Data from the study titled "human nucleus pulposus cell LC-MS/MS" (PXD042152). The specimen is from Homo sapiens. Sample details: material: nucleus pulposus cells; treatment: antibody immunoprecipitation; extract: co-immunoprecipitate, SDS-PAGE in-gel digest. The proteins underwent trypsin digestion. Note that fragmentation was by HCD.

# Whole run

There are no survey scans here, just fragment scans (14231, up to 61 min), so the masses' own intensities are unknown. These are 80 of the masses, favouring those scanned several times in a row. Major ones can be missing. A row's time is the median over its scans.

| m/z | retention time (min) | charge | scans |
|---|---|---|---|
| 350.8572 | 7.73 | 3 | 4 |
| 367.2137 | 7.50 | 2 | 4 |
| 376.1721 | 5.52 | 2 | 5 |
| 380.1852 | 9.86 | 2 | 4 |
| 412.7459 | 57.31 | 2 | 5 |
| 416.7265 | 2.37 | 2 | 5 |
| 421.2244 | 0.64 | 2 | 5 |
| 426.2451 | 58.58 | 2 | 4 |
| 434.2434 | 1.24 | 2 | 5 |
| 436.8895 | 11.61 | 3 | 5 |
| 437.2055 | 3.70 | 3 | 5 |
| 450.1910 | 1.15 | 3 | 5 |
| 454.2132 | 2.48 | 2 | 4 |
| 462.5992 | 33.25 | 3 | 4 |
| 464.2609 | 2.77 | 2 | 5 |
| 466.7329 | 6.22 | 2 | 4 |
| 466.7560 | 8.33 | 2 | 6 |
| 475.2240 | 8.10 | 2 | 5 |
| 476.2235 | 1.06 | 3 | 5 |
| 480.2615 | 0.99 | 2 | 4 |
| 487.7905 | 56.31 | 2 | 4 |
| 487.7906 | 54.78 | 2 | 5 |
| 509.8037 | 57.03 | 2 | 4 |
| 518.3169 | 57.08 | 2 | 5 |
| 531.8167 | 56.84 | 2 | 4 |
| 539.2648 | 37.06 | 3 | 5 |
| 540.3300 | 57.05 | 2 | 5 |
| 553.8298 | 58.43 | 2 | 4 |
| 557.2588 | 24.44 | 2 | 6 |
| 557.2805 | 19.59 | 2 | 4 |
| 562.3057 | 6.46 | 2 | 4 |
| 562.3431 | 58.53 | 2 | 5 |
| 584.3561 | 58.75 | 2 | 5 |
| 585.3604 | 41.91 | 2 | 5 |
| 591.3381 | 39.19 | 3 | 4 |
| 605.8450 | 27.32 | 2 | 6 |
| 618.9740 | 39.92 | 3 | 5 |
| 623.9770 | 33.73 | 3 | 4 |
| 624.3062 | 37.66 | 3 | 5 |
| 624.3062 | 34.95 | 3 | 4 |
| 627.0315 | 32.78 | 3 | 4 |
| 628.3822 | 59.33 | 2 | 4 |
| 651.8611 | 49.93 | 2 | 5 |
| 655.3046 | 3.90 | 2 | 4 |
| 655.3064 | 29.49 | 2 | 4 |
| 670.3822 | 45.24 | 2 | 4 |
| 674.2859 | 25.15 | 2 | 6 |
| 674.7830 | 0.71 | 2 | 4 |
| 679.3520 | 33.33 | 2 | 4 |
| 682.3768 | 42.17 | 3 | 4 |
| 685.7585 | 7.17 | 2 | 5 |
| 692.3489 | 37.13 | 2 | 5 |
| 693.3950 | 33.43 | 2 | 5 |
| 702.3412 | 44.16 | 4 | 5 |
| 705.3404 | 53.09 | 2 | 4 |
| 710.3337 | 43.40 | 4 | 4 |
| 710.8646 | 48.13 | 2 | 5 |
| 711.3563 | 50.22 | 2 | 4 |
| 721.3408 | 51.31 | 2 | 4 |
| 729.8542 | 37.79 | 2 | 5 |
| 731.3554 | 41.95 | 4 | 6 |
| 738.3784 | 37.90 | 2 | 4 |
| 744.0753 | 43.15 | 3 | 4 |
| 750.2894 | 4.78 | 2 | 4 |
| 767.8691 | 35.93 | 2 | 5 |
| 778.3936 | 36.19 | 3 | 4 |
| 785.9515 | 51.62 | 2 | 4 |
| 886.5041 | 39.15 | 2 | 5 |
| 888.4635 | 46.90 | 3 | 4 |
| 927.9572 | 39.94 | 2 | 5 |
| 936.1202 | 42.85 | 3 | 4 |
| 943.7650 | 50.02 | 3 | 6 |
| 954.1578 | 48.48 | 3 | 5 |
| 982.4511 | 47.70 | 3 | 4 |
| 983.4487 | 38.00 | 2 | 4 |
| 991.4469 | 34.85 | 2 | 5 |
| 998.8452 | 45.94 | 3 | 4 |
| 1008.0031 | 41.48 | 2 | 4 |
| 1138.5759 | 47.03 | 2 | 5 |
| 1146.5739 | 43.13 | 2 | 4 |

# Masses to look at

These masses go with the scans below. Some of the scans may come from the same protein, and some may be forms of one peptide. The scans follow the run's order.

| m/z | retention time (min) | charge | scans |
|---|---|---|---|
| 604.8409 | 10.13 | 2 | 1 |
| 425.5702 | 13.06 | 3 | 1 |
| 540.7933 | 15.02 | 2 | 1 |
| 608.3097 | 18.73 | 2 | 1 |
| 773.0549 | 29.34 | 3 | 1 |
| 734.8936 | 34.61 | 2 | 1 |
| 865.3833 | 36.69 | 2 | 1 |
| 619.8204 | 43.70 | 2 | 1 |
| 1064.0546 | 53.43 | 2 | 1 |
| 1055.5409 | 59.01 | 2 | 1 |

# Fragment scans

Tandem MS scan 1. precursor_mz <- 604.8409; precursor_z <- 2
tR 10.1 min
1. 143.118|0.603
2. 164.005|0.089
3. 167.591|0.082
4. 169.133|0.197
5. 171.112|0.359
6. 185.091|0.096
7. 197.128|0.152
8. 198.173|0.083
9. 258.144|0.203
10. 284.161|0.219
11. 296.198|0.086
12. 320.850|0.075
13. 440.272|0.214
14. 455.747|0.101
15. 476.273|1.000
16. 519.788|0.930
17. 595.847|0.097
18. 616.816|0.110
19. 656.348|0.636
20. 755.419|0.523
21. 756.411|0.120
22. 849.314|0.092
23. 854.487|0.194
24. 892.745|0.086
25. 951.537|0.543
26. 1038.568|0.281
Matches:
1. GISPVVSEHRK: high, 99%
Annotation:
1. 143.118|0.603 a2
2. 164.005|0.089 unassigned
3. 167.591|0.082 unassigned
4. 169.133|0.197 int PV-CO
5. 171.112|0.359 b2
6. 185.091|0.096 int SP
7. 197.128|0.152 int PV
8. 198.173|0.083 unassigned
9. 258.144|0.203 b3
10. 284.161|0.219 int SPV
11. 296.198|0.086 int PVV
12. 320.850|0.075 unassigned
13. 440.272|0.214 y3
14. 455.747|0.101 unassigned
15. 476.273|1.000 y8++
16. 519.788|0.930 y9++
17. 595.847|0.097 unassigned
18. 616.816|0.110 unassigned
19. 656.348|0.636 y5
20. 755.419|0.523 y6
21. 756.411|0.120 unassigned
22. 849.314|0.092 unassigned
23. 854.487|0.194 y7
24. 892.745|0.086 unassigned
25. 951.537|0.543 y8
26. 1038.568|0.281 y9

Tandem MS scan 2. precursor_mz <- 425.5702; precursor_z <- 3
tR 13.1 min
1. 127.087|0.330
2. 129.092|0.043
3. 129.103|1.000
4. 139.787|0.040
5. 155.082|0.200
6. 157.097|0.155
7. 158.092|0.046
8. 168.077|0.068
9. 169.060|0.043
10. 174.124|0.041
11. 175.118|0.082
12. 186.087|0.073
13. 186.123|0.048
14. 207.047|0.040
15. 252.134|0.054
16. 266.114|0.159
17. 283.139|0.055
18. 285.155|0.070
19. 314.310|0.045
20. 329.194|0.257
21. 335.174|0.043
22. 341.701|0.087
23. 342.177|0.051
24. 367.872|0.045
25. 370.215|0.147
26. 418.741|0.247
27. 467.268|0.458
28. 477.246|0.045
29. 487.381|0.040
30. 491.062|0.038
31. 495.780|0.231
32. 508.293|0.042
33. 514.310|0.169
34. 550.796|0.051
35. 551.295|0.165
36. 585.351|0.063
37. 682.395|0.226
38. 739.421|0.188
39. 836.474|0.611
Matches:
1. GVQGPPGPAGKPGR: high, 99%
Annotation:
1. 127.087|0.330 int GP-CO
2. 129.092|0.043 unassigned
3. 129.103|1.000 a2
4. 139.787|0.040 unassigned
5. 155.082|0.200 int GP
6. 157.097|0.155 b2
7. 158.092|0.046 y1-NH3
8. 168.077|0.068 unassigned
9. 169.060|0.043 unassigned
10. 174.124|0.041 unassigned
11. 175.118|0.082 y1
12. 186.087|0.073 int QG
13. 186.123|0.048 int GK
14. 207.047|0.040 unassigned
15. 252.134|0.054 int GPP
16. 266.114|0.159 unassigned
17. 283.139|0.055 int QGP
18. 285.155|0.070 b3
19. 314.310|0.045 unassigned
20. 329.194|0.257 y3
21. 335.174|0.043 unassigned
22. 341.701|0.087 y7++
23. 342.177|0.051 b4
24. 367.872|0.045 unassigned
25. 370.215|0.147 y8++
26. 418.741|0.247 y9++
27. 467.268|0.458 y10++
28. 477.246|0.045 int PPGPAG
29. 487.381|0.040 unassigned
30. 491.062|0.038 unassigned
31. 495.780|0.231 y11++
32. 508.293|0.042 unassigned
33. 514.310|0.169 y5
34. 550.796|0.051 b13++
35. 551.295|0.165 y12-NH3++
36. 585.351|0.063 y6
37. 682.395|0.226 y7
38. 739.421|0.188 y8
39. 836.474|0.611 y9

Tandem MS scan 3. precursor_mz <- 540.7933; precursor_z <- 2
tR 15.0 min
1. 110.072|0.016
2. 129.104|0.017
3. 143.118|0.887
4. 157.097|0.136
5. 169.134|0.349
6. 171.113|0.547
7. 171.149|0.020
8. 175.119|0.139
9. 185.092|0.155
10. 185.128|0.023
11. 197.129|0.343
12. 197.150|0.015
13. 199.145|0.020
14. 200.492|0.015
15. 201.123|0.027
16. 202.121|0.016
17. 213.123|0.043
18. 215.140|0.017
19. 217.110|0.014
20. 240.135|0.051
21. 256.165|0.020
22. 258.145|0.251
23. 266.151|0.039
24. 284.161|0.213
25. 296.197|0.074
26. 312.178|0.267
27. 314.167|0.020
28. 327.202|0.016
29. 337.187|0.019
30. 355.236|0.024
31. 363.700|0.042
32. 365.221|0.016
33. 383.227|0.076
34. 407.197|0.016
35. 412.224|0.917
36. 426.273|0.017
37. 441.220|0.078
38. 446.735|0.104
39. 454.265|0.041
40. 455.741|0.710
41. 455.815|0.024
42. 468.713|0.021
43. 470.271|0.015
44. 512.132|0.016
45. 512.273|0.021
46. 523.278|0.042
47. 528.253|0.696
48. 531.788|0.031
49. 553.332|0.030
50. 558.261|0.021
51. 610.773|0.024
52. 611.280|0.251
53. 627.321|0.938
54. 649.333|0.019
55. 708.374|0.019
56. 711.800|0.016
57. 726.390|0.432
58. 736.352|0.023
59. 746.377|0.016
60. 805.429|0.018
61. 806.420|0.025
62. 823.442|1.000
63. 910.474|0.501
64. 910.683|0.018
Against scan 1, this peptide measures about 128.10 Da lighter. The peaks in common include scan 1's b2 and b3. Moved by the same mass: that scan's y3 to 312.178 (y2 here), y5 to 528.253 (y4 here), y6 to 627.321 (y5 here), y7 to 726.390 (y6 here), y8 to 823.442 (y7 here).
Matches:
1. GISPVVSEHR: high, 99%
Annotation:
1. 110.072|0.016 immonium H
2. 129.104|0.017 unassigned
3. 143.118|0.887 a2
4. 157.097|0.136 int SP-CO
5. 169.134|0.349 int PV-CO
6. 171.113|0.547 b2
7. 171.149|0.020 int VV-CO
8. 175.119|0.139 y1
9. 185.092|0.155 int SP
10. 185.128|0.023 unassigned
11. 197.129|0.343 int PV
12. 197.150|0.015 unassigned
13. 199.145|0.020 int VV
14. 200.492|0.015 unassigned
15. 201.123|0.027 int IS
16. 202.121|0.016 unassigned
17. 213.123|0.043 unassigned
18. 215.140|0.017 unassigned
19. 217.110|0.014 unassigned
20. 240.135|0.051 b3-H2O
21. 256.165|0.020 unassigned
22. 258.145|0.251 b3
23. 266.151|0.039 int SPV-H2O
24. 284.161|0.213 int SPV
25. 296.197|0.074 int PVV
26. 312.178|0.267 y2
27. 314.167|0.020 y5++
28. 327.202|0.016 unassigned
29. 337.187|0.019 b4-H2O
30. 355.236|0.024 unassigned
31. 363.700|0.042 y6++
32. 365.221|0.016 unassigned
33. 383.227|0.076 int SPVV
34. 407.197|0.016 unassigned
35. 412.224|0.917 y7++
36. 426.273|0.017 a5
37. 441.220|0.078 y3
38. 446.735|0.104 y8-H2O++
39. 454.265|0.041 b5
40. 455.741|0.710 y8++
41. 455.815|0.024 unassigned
42. 468.713|0.021 unassigned
43. 470.271|0.015 unassigned
44. 512.132|0.016 unassigned
45. 512.273|0.021 int PVVSE
46. 523.278|0.042 unassigned
47. 528.253|0.696 y4
48. 531.788|0.031 prec-H2O++
49. 553.332|0.030 b6
50. 558.261|0.021 unassigned
51. 610.773|0.024 unassigned
52. 611.280|0.251 unassigned
53. 627.321|0.938 y5
54. 649.333|0.019 int PVVSEH
55. 708.374|0.019 y6-H2O
56. 711.800|0.016 unassigned
57. 726.390|0.432 y6
58. 736.352|0.023 unassigned
59. 746.377|0.016 unassigned
60. 805.429|0.018 y7-H2O
61. 806.420|0.025 y7-NH3
62. 823.442|1.000 y7
63. 910.474|0.501 y8
64. 910.683|0.018 unassigned

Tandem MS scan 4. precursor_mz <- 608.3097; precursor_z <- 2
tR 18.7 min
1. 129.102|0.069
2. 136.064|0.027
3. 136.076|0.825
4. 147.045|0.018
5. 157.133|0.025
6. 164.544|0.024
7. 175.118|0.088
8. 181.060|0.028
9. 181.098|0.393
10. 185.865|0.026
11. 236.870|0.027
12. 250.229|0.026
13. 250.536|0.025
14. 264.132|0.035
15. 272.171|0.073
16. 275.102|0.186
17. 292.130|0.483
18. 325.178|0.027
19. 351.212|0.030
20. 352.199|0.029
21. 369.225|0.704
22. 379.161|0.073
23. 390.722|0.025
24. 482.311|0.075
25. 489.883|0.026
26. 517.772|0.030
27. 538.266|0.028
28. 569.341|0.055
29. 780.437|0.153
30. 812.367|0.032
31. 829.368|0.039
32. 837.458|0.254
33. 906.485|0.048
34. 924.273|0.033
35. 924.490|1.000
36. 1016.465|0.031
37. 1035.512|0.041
Matches:
1. YQSGPNSLPPR: high, 99%
Annotation:
1. 129.102|0.069 unassigned
2. 136.064|0.027 unassigned
3. 136.076|0.825 immonium Y
4. 147.045|0.018 unassigned
5. 157.133|0.025 unassigned
6. 164.544|0.024 unassigned
7. 175.118|0.088 y1
8. 181.060|0.028 unassigned
9. 181.098|0.393 unassigned
10. 185.865|0.026 unassigned
11. 236.870|0.027 unassigned
12. 250.229|0.026 unassigned
13. 250.536|0.025 unassigned
14. 264.132|0.035 a2
15. 272.171|0.073 y2
16. 275.102|0.186 b2-NH3
17. 292.130|0.483 b2
18. 325.178|0.027 unassigned
19. 351.212|0.030 y3-H2O
20. 352.199|0.029 y3-NH3
21. 369.225|0.704 y3
22. 379.161|0.073 b3
23. 390.722|0.025 y7++
24. 482.311|0.075 y4
25. 489.883|0.026 unassigned
26. 517.772|0.030 y10-H2O++
27. 538.266|0.028 unassigned
28. 569.341|0.055 y5
29. 780.437|0.153 y7
30. 812.367|0.032 unassigned
31. 829.368|0.039 unassigned
32. 837.458|0.254 y8
33. 906.485|0.048 y9-H2O
34. 924.273|0.033 unassigned
35. 924.490|1.000 y9
36. 1016.465|0.031 unassigned
37. 1035.512|0.041 unassigned

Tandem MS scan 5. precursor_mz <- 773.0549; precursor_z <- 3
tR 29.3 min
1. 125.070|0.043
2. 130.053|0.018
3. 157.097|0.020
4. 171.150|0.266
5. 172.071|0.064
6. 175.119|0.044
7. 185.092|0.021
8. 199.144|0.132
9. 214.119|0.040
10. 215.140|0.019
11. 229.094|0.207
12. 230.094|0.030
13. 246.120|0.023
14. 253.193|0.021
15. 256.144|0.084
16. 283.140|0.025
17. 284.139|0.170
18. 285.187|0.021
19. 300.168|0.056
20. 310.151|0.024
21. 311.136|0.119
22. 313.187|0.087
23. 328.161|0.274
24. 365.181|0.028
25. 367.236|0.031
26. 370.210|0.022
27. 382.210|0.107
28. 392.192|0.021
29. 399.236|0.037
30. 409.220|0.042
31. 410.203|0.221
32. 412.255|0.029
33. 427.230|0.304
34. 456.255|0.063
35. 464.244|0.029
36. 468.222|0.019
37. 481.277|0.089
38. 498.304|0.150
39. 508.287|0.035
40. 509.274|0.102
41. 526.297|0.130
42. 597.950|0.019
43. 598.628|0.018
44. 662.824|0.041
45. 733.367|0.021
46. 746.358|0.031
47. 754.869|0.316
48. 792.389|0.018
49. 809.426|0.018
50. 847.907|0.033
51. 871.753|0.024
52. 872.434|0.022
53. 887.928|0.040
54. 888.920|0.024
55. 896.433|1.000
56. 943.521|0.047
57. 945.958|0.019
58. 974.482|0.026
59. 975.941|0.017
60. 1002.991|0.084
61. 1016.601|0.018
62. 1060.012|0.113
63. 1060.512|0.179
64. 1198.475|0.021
Matches:
1. VVNGGVPWPSPC[Carbamidomethyl]PSPSSRPPSR: fairly high, 90%
Annotation:
1. 125.070|0.043 unassigned
2. 130.053|0.018 unassigned
3. 157.097|0.020 int GV
4. 171.150|0.266 a2
5. 172.071|0.064 int NG
6. 175.119|0.044 y1
7. 185.092|0.021 int PS
8. 199.144|0.132 b2
9. 214.119|0.040 int VN
10. 215.140|0.019 unassigned
11. 229.094|0.207 int NGG
12. 230.094|0.030 unassigned
13. 246.120|0.023 unassigned
14. 253.193|0.021 unassigned
15. 256.144|0.084 int PW-CO
16. 283.140|0.025 unassigned
17. 284.139|0.170 int PW
18. 285.187|0.021 a3
19. 300.168|0.056 unassigned
20. 310.151|0.024 unassigned
21. 311.136|0.119 unassigned
22. 313.187|0.087 b3
23. 328.161|0.274 int VNGG
24. 365.181|0.028 unassigned
25. 367.236|0.031 unassigned
26. 370.210|0.022 b4
27. 382.210|0.107 unassigned
28. 392.192|0.021 unassigned
29. 399.236|0.037 a5
30. 409.220|0.042 b5-H2O
31. 410.203|0.221 b5-NH3
32. 412.255|0.029 unassigned
33. 427.230|0.304 b5
34. 456.255|0.063 y4
35. 464.244|0.029 unassigned
36. 468.222|0.019 int PWPS
37. 481.277|0.089 unassigned
38. 498.304|0.150 a6
39. 508.287|0.035 b6-H2O
40. 509.274|0.102 b6-NH3
41. 526.297|0.130 b6
42. 597.950|0.019 unassigned
43. 598.628|0.018 unassigned
44. 662.824|0.041 y12++
45. 733.367|0.021 unassigned
46. 746.358|0.031 y14-NH3++
47. 754.869|0.316 y14++
48. 792.389|0.018 unassigned
49. 809.426|0.018 b8
50. 847.907|0.033 y15++
51. 871.753|0.024 unassigned
52. 872.434|0.022 unassigned
53. 887.928|0.040 y16-NH3++
54. 888.920|0.024 unassigned
55. 896.433|1.000 y16++
56. 943.521|0.047 unassigned
57. 945.958|0.019 y17++
58. 974.482|0.026 y18++
59. 975.941|0.017 unassigned
60. 1002.991|0.084 y19++
61. 1016.601|0.018 unassigned
62. 1060.012|0.113 y20++
63. 1060.512|0.179 y20++ isotope
64. 1198.475|0.021 unassigned

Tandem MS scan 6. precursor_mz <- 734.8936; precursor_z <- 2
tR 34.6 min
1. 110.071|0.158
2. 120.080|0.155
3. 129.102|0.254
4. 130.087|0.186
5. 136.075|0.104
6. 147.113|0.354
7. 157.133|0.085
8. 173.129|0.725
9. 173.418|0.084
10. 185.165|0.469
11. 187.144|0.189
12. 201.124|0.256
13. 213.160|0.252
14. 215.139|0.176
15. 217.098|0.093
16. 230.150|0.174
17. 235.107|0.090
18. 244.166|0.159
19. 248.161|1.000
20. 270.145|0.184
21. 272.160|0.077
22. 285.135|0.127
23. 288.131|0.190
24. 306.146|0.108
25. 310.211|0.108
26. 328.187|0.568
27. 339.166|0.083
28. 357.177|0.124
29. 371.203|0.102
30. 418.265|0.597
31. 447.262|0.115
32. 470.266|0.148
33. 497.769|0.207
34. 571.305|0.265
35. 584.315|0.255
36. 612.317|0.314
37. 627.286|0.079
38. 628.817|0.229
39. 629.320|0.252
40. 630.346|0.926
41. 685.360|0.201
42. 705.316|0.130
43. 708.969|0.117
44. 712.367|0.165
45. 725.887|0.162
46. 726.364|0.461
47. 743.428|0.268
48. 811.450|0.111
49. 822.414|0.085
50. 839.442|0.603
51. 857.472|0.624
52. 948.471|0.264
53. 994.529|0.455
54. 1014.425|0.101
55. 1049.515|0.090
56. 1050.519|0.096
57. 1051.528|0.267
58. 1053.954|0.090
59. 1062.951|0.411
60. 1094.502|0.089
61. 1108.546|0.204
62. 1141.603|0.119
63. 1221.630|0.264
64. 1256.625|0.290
Matches:
1. VLDFHNLPDGITK: high, 99%
Annotation:
1. 110.071|0.158 immonium H
2. 120.080|0.155 immonium F
3. 129.102|0.254 y1-H2O
4. 130.087|0.186 y1-NH3
5. 136.075|0.104 unassigned
6. 147.113|0.354 y1
7. 157.133|0.085 unassigned
8. 173.129|0.725 unassigned
9. 173.418|0.084 unassigned
10. 185.165|0.469 a2
11. 187.144|0.189 int IT-CO
12. 201.124|0.256 unassigned
13. 213.160|0.252 b2
14. 215.139|0.176 int IT
15. 217.098|0.093 unassigned
16. 230.150|0.174 y2-H2O
17. 235.107|0.090 unassigned
18. 244.166|0.159 unassigned
19. 248.161|1.000 y2
20. 270.145|0.184 unassigned
21. 272.160|0.077 int GIT
22. 285.135|0.127 int FH
23. 288.131|0.190 unassigned
24. 306.146|0.108 unassigned
25. 310.211|0.108 unassigned
26. 328.187|0.568 b3
27. 339.166|0.083 unassigned
28. 357.177|0.124 unassigned
29. 371.203|0.102 unassigned
30. 418.265|0.597 y4
31. 447.262|0.115 unassigned
32. 470.266|0.148 unassigned
33. 497.769|0.207 y9++
34. 571.305|0.265 y10++
35. 584.315|0.255 a5
36. 612.317|0.314 b5
37. 627.286|0.079 unassigned
38. 628.817|0.229 y11++
39. 629.320|0.252 y11++ isotope
40. 630.346|0.926 y6
41. 685.360|0.201 y12++
42. 705.316|0.130 unassigned
43. 708.969|0.117 unassigned
44. 712.367|0.165 unassigned
45. 725.887|0.162 prec-H2O++
46. 726.364|0.461 b6
47. 743.428|0.268 y7
48. 811.450|0.111 a7
49. 822.414|0.085 b7-NH3
50. 839.442|0.603 b7
51. 857.472|0.624 y8
52. 948.471|0.264 unassigned
53. 994.529|0.455 y9
54. 1014.425|0.101 unassigned
55. 1049.515|0.090 unassigned
56. 1050.519|0.096 unassigned
57. 1051.528|0.267 b9
58. 1053.954|0.090 unassigned
59. 1062.951|0.411 unassigned
60. 1094.502|0.089 unassigned
61. 1108.546|0.204 b10
62. 1141.603|0.119 y10
63. 1221.630|0.264 b11
64. 1256.625|0.290 y11

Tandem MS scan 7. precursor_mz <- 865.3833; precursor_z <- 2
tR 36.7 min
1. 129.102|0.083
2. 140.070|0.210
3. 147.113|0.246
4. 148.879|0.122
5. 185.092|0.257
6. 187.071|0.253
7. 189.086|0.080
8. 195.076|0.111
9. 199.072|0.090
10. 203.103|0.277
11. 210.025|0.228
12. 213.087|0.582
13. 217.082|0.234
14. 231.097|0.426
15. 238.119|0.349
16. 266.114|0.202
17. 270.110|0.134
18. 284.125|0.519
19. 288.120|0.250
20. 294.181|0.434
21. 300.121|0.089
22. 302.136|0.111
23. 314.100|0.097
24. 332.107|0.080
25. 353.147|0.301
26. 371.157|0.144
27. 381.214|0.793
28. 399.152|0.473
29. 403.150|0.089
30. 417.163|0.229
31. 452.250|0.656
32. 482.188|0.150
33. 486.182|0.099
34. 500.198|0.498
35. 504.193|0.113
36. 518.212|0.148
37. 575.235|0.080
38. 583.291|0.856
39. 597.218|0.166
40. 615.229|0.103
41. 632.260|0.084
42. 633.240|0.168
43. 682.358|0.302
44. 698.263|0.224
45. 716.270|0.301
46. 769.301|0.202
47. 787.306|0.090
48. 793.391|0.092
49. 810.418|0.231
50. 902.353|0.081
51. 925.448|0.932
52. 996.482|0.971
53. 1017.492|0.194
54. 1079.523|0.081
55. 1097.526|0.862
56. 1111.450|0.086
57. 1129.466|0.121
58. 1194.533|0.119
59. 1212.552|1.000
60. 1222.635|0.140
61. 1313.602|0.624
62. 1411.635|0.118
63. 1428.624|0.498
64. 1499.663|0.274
Matches:
1. ETADTDTADQVMASFK: high, 99%
Annotation:
1. 129.102|0.083 y1-H2O
2. 140.070|0.210 unassigned
3. 147.113|0.246 y1
4. 148.879|0.122 unassigned
5. 185.092|0.257 unassigned
6. 187.071|0.253 int AD
7. 189.086|0.080 int DT-CO
8. 195.076|0.111 unassigned
9. 199.072|0.090 int DT-H2O
10. 203.103|0.277 a2
11. 210.025|0.228 unassigned
12. 213.087|0.582 b2-H2O
13. 217.082|0.234 int DT
14. 231.097|0.426 b2
15. 238.119|0.349 unassigned
16. 266.114|0.202 unassigned
17. 270.110|0.134 int TAD-H2O
18. 284.125|0.519 b3-H2O
19. 288.120|0.250 int TAD
20. 294.181|0.434 y2
21. 300.121|0.089 unassigned
22. 302.136|0.111 b3
23. 314.100|0.097 int DTD-H2O
24. 332.107|0.080 int DTD
25. 353.147|0.301 unassigned
26. 371.157|0.144 unassigned
27. 381.214|0.793 y3
28. 399.152|0.473 b4-H2O
29. 403.150|0.089 unassigned
30. 417.163|0.229 b4
31. 452.250|0.656 y4
32. 482.188|0.150 unassigned
33. 486.182|0.099 unassigned
34. 500.198|0.498 b5-H2O
35. 504.193|0.113 unassigned
36. 518.212|0.148 b5
37. 575.235|0.080 unassigned
38. 583.291|0.856 y5
39. 597.218|0.166 unassigned
40. 615.229|0.103 b6-H2O
41. 632.260|0.084 unassigned
42. 633.240|0.168 b6
43. 682.358|0.302 y6
44. 698.263|0.224 unassigned
45. 716.270|0.301 b7-H2O
46. 769.301|0.202 unassigned
47. 787.306|0.090 b8-H2O
48. 793.391|0.092 y7-NH3
49. 810.418|0.231 y7
50. 902.353|0.081 unassigned
51. 925.448|0.932 y8
52. 996.482|0.971 y9
53. 1017.492|0.194 unassigned
54. 1079.523|0.081 y10-H2O
55. 1097.526|0.862 y10
56. 1111.450|0.086 unassigned
57. 1129.466|0.121 b11-H2O
58. 1194.533|0.119 y11-H2O
59. 1212.552|1.000 y11
60. 1222.635|0.140 unassigned
61. 1313.602|0.624 y12
62. 1411.635|0.118 unassigned
63. 1428.624|0.498 y13
64. 1499.663|0.274 y14

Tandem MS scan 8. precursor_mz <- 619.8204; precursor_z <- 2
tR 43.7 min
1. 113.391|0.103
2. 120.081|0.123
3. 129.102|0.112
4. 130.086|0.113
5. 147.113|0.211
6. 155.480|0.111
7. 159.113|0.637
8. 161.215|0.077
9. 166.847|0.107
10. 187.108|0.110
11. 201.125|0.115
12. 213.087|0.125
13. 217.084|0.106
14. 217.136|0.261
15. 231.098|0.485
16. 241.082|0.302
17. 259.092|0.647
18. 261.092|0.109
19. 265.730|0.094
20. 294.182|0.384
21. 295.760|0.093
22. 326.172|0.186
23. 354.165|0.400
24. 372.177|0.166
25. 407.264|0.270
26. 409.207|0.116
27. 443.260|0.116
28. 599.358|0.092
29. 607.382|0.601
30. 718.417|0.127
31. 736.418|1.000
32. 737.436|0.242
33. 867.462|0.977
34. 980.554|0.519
Matches:
1. EEIMESILFK: high, 99%
Annotation:
1. 113.391|0.103 unassigned
2. 120.081|0.123 immonium F
3. 129.102|0.112 y1-H2O
4. 130.086|0.113 y1-NH3
5. 147.113|0.211 y1
6. 155.480|0.111 unassigned
7. 159.113|0.637 unassigned
8. 161.215|0.077 unassigned
9. 166.847|0.107 unassigned
10. 187.108|0.110 unassigned
11. 201.125|0.115 int SI
12. 213.087|0.125 unassigned
13. 217.084|0.106 int ES
14. 217.136|0.261 unassigned
15. 231.098|0.485 a2
16. 241.082|0.302 b2-H2O
17. 259.092|0.647 b2
18. 261.092|0.109 int ME
19. 265.730|0.094 unassigned
20. 294.182|0.384 y2
21. 295.760|0.093 unassigned
22. 326.172|0.186 unassigned
23. 354.165|0.400 b3-H2O
24. 372.177|0.166 b3
25. 407.264|0.270 y3
26. 409.207|0.116 unassigned
27. 443.260|0.116 unassigned
28. 599.358|0.092 unassigned
29. 607.382|0.601 y5
30. 718.417|0.127 y6-H2O
31. 736.418|1.000 y6
32. 737.436|0.242 unassigned
33. 867.462|0.977 y7
34. 980.554|0.519 y8

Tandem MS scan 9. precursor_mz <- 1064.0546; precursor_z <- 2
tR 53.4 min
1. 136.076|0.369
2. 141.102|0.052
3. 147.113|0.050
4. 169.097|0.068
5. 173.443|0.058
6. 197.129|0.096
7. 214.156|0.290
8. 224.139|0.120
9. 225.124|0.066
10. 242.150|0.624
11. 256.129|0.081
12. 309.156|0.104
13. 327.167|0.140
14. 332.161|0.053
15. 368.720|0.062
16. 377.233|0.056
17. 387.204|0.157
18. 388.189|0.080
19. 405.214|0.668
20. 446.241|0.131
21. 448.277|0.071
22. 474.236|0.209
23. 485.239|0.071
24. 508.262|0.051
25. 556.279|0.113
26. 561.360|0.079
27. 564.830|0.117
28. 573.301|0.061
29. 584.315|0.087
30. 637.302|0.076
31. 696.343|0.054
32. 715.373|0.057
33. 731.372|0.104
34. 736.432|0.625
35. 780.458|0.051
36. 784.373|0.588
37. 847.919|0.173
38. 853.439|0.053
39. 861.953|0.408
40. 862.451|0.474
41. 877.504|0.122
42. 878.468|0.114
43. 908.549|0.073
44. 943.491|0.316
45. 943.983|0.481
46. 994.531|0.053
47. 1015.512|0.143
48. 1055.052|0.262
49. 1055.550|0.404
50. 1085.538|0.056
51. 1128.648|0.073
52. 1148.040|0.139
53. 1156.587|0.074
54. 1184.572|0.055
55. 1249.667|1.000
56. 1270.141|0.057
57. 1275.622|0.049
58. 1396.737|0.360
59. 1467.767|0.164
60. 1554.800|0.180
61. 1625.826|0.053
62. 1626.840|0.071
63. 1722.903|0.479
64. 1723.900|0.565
Matches:
1. QLYPASAFPEDFSILTTVK: high, 99%
Annotation:
1. 136.076|0.369 immonium Y
2. 141.102|0.052 int PA-CO
3. 147.113|0.050 y1
4. 169.097|0.068 int PA
5. 173.443|0.058 unassigned
6. 197.129|0.096 unassigned
7. 214.156|0.290 a2
8. 224.139|0.120 b2-H2O
9. 225.124|0.066 b2-NH3
10. 242.150|0.624 b2
11. 256.129|0.081 int PAS
12. 309.156|0.104 unassigned
13. 327.167|0.140 int PASA
14. 332.161|0.053 int YPA
15. 368.720|0.062 unassigned
16. 377.233|0.056 unassigned
17. 387.204|0.157 b3-H2O
18. 388.189|0.080 b3-NH3
19. 405.214|0.668 b3
20. 446.241|0.131 unassigned
21. 448.277|0.071 y4
22. 474.236|0.209 int PASAF
23. 485.239|0.071 b4-NH3
24. 508.262|0.051 unassigned
25. 556.279|0.113 b5-NH3
26. 561.360|0.079 y5
27. 564.830|0.117 unassigned
28. 573.301|0.061 b5
29. 584.315|0.087 unassigned
30. 637.302|0.076 unassigned
31. 696.343|0.054 unassigned
32. 715.373|0.057 unassigned
33. 731.372|0.104 b7
34. 736.432|0.625 unassigned
35. 780.458|0.051 unassigned
36. 784.373|0.588 unassigned
37. 847.919|0.173 unassigned
38. 853.439|0.053 y16-NH3++
39. 861.953|0.408 y16++
40. 862.451|0.474 y16++ isotope
41. 877.504|0.122 unassigned
42. 878.468|0.114 unassigned
43. 908.549|0.073 y8
44. 943.491|0.316 y17++
45. 943.983|0.481 unassigned
46. 994.531|0.053 unassigned
47. 1015.512|0.143 unassigned
48. 1055.052|0.262 prec-H2O++
49. 1055.550|0.404 prec-NH3++
50. 1085.538|0.056 unassigned
51. 1128.648|0.073 unassigned
52. 1148.040|0.139 unassigned
53. 1156.587|0.074 unassigned
54. 1184.572|0.055 unassigned
55. 1249.667|1.000 y11
56. 1270.141|0.057 unassigned
57. 1275.622|0.049 unassigned
58. 1396.737|0.360 y12
59. 1467.767|0.164 y13
60. 1554.800|0.180 y14
61. 1625.826|0.053 y15
62. 1626.840|0.071 y15 isotope
63. 1722.903|0.479 y16
64. 1723.900|0.565 y16 isotope

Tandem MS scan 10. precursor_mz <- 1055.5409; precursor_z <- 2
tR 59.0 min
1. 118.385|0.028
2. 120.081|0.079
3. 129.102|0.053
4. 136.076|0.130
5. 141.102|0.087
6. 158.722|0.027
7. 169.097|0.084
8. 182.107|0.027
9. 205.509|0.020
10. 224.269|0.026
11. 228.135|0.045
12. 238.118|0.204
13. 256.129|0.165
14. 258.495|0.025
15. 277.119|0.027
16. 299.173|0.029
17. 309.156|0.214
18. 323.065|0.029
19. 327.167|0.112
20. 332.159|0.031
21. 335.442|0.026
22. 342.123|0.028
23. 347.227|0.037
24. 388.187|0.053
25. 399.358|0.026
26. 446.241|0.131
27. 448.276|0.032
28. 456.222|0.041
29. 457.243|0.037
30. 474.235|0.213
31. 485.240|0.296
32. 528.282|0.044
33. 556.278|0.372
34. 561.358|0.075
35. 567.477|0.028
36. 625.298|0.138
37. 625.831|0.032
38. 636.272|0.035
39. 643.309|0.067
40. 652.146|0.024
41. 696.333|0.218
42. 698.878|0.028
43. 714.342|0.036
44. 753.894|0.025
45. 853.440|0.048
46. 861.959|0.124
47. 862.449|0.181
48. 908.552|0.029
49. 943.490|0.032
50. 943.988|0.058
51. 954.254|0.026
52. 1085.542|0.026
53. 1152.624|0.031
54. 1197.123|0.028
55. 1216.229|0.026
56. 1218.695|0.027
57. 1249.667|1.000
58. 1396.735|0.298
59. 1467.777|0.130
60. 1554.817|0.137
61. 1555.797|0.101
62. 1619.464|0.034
Relative to scan 9, this peptide measures about 17.03 Da lighter. The peaks in common include that scan's y5, y8, y11, y12, y13, y14, y16++ and y17++. Moved by the same mass: scan 9's b3 to 388.187, b5 to 556.278, b7 to 714.342.
Matches:
1. [Gln->pyro-Glu]-QLYPASAFPEDFSILTTVK: high, 99%
Annotation:
1. 118.385|0.028 unassigned
2. 120.081|0.079 immonium F
3. 129.102|0.053 y1-H2O
4. 136.076|0.130 immonium Y
5. 141.102|0.087 int PA-CO
6. 158.722|0.027 unassigned
7. 169.097|0.084 int PA
8. 182.107|0.027 unassigned
9. 205.509|0.020 unassigned
10. 224.269|0.026 unassigned
11. 228.135|0.045 unassigned
12. 238.118|0.204 int PAS-H2O
13. 256.129|0.165 int PAS
14. 258.495|0.025 unassigned
15. 277.119|0.027 unassigned
16. 299.173|0.029 unassigned
17. 309.156|0.214 unassigned
18. 323.065|0.029 unassigned
19. 327.167|0.112 int PASA
20. 332.159|0.031 int YPA
21. 335.442|0.026 unassigned
22. 342.123|0.028 unassigned
23. 347.227|0.037 y3
24. 388.187|0.053 b3
25. 399.358|0.026 unassigned
26. 446.241|0.131 unassigned
27. 448.276|0.032 y4
28. 456.222|0.041 unassigned
29. 457.243|0.037 a4
30. 474.235|0.213 int PASAF
31. 485.240|0.296 b4
32. 528.282|0.044 a5
33. 556.278|0.372 b5
34. 561.358|0.075 y5
35. 567.477|0.028 unassigned
36. 625.298|0.138 b6-H2O
37. 625.831|0.032 unassigned
38. 636.272|0.035 unassigned
39. 643.309|0.067 b6
40. 652.146|0.024 unassigned
41. 696.333|0.218 b7-H2O
42. 698.878|0.028 y12++
43. 714.342|0.036 b7
44. 753.894|0.025 unassigned
45. 853.440|0.048 y16-NH3++
46. 861.959|0.124 y16++
47. 862.449|0.181 unassigned
48. 908.552|0.029 y8
49. 943.490|0.032 y17++
50. 943.988|0.058 y17++ isotope
51. 954.254|0.026 unassigned
52. 1085.542|0.026 unassigned
53. 1152.624|0.031 y10
54. 1197.123|0.028 unassigned
55. 1216.229|0.026 unassigned
56. 1218.695|0.027 unassigned
57. 1249.667|1.000 y11
58. 1396.735|0.298 y12
59. 1467.777|0.130 y13
60. 1554.817|0.137 y14
61. 1555.797|0.101 unassigned
62. 1619.464|0.034 unassigned

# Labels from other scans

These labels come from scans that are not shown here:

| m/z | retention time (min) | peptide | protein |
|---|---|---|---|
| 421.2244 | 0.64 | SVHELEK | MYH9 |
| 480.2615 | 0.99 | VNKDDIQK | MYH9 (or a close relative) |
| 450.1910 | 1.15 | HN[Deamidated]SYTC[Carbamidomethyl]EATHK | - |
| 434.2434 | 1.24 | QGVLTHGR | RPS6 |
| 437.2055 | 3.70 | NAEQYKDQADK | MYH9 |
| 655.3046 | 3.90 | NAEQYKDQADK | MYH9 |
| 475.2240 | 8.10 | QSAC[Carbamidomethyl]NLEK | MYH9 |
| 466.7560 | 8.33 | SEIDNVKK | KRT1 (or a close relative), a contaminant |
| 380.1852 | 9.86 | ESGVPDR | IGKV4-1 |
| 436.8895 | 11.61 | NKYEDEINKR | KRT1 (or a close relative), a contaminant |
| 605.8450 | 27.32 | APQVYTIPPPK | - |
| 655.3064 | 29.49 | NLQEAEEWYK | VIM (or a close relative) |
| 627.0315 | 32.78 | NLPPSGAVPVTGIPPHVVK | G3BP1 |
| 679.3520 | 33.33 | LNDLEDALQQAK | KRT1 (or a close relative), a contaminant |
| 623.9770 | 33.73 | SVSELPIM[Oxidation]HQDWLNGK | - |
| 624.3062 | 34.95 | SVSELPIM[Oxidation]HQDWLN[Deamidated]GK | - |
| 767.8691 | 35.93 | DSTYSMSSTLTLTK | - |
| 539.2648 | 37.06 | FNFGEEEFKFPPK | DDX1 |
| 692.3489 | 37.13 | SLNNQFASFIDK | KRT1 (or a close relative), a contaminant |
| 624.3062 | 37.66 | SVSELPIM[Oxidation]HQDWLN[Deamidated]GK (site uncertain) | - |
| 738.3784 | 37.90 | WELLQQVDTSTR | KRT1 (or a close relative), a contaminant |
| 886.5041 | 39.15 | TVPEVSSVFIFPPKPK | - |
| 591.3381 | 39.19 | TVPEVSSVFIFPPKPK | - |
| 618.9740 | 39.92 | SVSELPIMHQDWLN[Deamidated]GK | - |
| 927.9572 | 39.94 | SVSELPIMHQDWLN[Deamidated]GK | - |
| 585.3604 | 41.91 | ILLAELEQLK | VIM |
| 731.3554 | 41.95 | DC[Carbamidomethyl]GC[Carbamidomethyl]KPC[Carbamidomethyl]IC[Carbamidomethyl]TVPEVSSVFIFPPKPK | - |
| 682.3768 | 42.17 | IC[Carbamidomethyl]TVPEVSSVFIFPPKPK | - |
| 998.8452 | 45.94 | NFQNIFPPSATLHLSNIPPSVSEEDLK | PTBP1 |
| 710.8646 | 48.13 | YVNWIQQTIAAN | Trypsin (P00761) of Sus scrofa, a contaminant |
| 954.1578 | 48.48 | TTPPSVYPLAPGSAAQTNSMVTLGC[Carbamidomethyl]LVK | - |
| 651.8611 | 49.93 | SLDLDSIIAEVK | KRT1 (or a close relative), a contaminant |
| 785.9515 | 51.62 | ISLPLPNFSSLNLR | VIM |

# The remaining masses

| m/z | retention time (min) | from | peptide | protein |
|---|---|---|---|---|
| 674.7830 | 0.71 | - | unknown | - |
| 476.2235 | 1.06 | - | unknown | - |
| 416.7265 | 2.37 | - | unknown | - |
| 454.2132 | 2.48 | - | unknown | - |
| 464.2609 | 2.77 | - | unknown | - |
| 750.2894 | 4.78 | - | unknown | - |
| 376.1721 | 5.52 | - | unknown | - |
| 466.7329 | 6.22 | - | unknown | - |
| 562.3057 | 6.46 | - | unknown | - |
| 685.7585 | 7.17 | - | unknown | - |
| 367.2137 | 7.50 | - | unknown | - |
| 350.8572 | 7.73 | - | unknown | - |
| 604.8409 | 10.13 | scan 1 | GISPVVSEHRK | ATXN2 |
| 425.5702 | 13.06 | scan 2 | GVQGPPGPAGKPGR | COL5A1 |
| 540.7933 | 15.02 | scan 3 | GISPVVSEHR | ATXN2 |
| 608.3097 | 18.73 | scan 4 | YQSGPNSLPPR | ATXN2 |
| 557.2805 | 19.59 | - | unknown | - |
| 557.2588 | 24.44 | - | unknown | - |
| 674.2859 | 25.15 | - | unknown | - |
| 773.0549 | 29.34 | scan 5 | VVNGGVPWPSPC[Carbamidomethyl]PSPSSRPPSR | ATXN2 |
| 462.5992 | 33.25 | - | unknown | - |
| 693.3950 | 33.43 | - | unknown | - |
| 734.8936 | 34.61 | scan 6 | VLDFHNLPDGITK | COL5A1 |
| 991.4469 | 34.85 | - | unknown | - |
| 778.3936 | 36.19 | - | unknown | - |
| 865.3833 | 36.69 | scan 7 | ETADTDTADQVMASFK | ACTN1 |
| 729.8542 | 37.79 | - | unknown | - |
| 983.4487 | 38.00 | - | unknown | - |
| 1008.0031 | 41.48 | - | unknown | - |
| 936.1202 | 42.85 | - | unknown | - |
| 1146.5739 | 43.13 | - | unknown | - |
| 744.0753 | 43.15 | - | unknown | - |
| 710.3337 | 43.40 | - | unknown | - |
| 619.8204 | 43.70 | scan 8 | EEIMESILFK | ATXN2 |
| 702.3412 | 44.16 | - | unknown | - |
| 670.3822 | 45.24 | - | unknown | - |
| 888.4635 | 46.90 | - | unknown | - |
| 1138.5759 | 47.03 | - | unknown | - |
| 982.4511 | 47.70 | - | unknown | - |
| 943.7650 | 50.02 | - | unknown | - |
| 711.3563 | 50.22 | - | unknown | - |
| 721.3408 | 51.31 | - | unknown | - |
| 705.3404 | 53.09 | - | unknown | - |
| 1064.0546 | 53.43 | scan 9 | QLYPASAFPEDFSILTTVK | COL5A1 |
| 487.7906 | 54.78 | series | probably an ethoxylated polymer, one of a series with steps of C2H4O | - |
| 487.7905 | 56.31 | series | probably an ethoxylated polymer, one of a series with steps of C2H4O | - |
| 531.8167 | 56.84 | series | probably an ethoxylated polymer, one of a series with steps of C2H4O | - |
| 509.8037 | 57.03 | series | probably an ethoxylated polymer, one of a series with steps of C2H4O | - |
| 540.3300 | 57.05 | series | probably an ethoxylated polymer, one of a series with steps of C2H4O | - |
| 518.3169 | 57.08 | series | probably an ethoxylated polymer, one of a series with steps of C2H4O | - |
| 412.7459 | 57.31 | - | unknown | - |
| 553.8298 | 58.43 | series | probably an ethoxylated polymer, one of a series with steps of C2H4O | - |
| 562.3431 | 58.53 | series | probably an ethoxylated polymer, one of a series with steps of C2H4O | - |
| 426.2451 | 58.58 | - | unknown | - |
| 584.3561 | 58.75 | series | probably an ethoxylated polymer, one of a series with steps of C2H4O | - |
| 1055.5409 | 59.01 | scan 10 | [Gln->pyro-Glu]-QLYPASAFPEDFSILTTVK | COL5A1 |
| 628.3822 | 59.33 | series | probably an ethoxylated polymer, one of a series with steps of C2H4O | - |

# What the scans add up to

- Scans 1, 3, 4, 5 and 8: 5 peptides of Ataxin-2 (ATXN2, Q99700). These scans cover residues 322-331, 545-577 and 782-792 of its 1313 residues.
- Scans 2, 6, 9 and 10: 3 peptides of Collagen alpha-1(V) chain (COL5A1, P20908). These scans cover residues 45-57, 89-107 and 595-608 of its 1838 residues.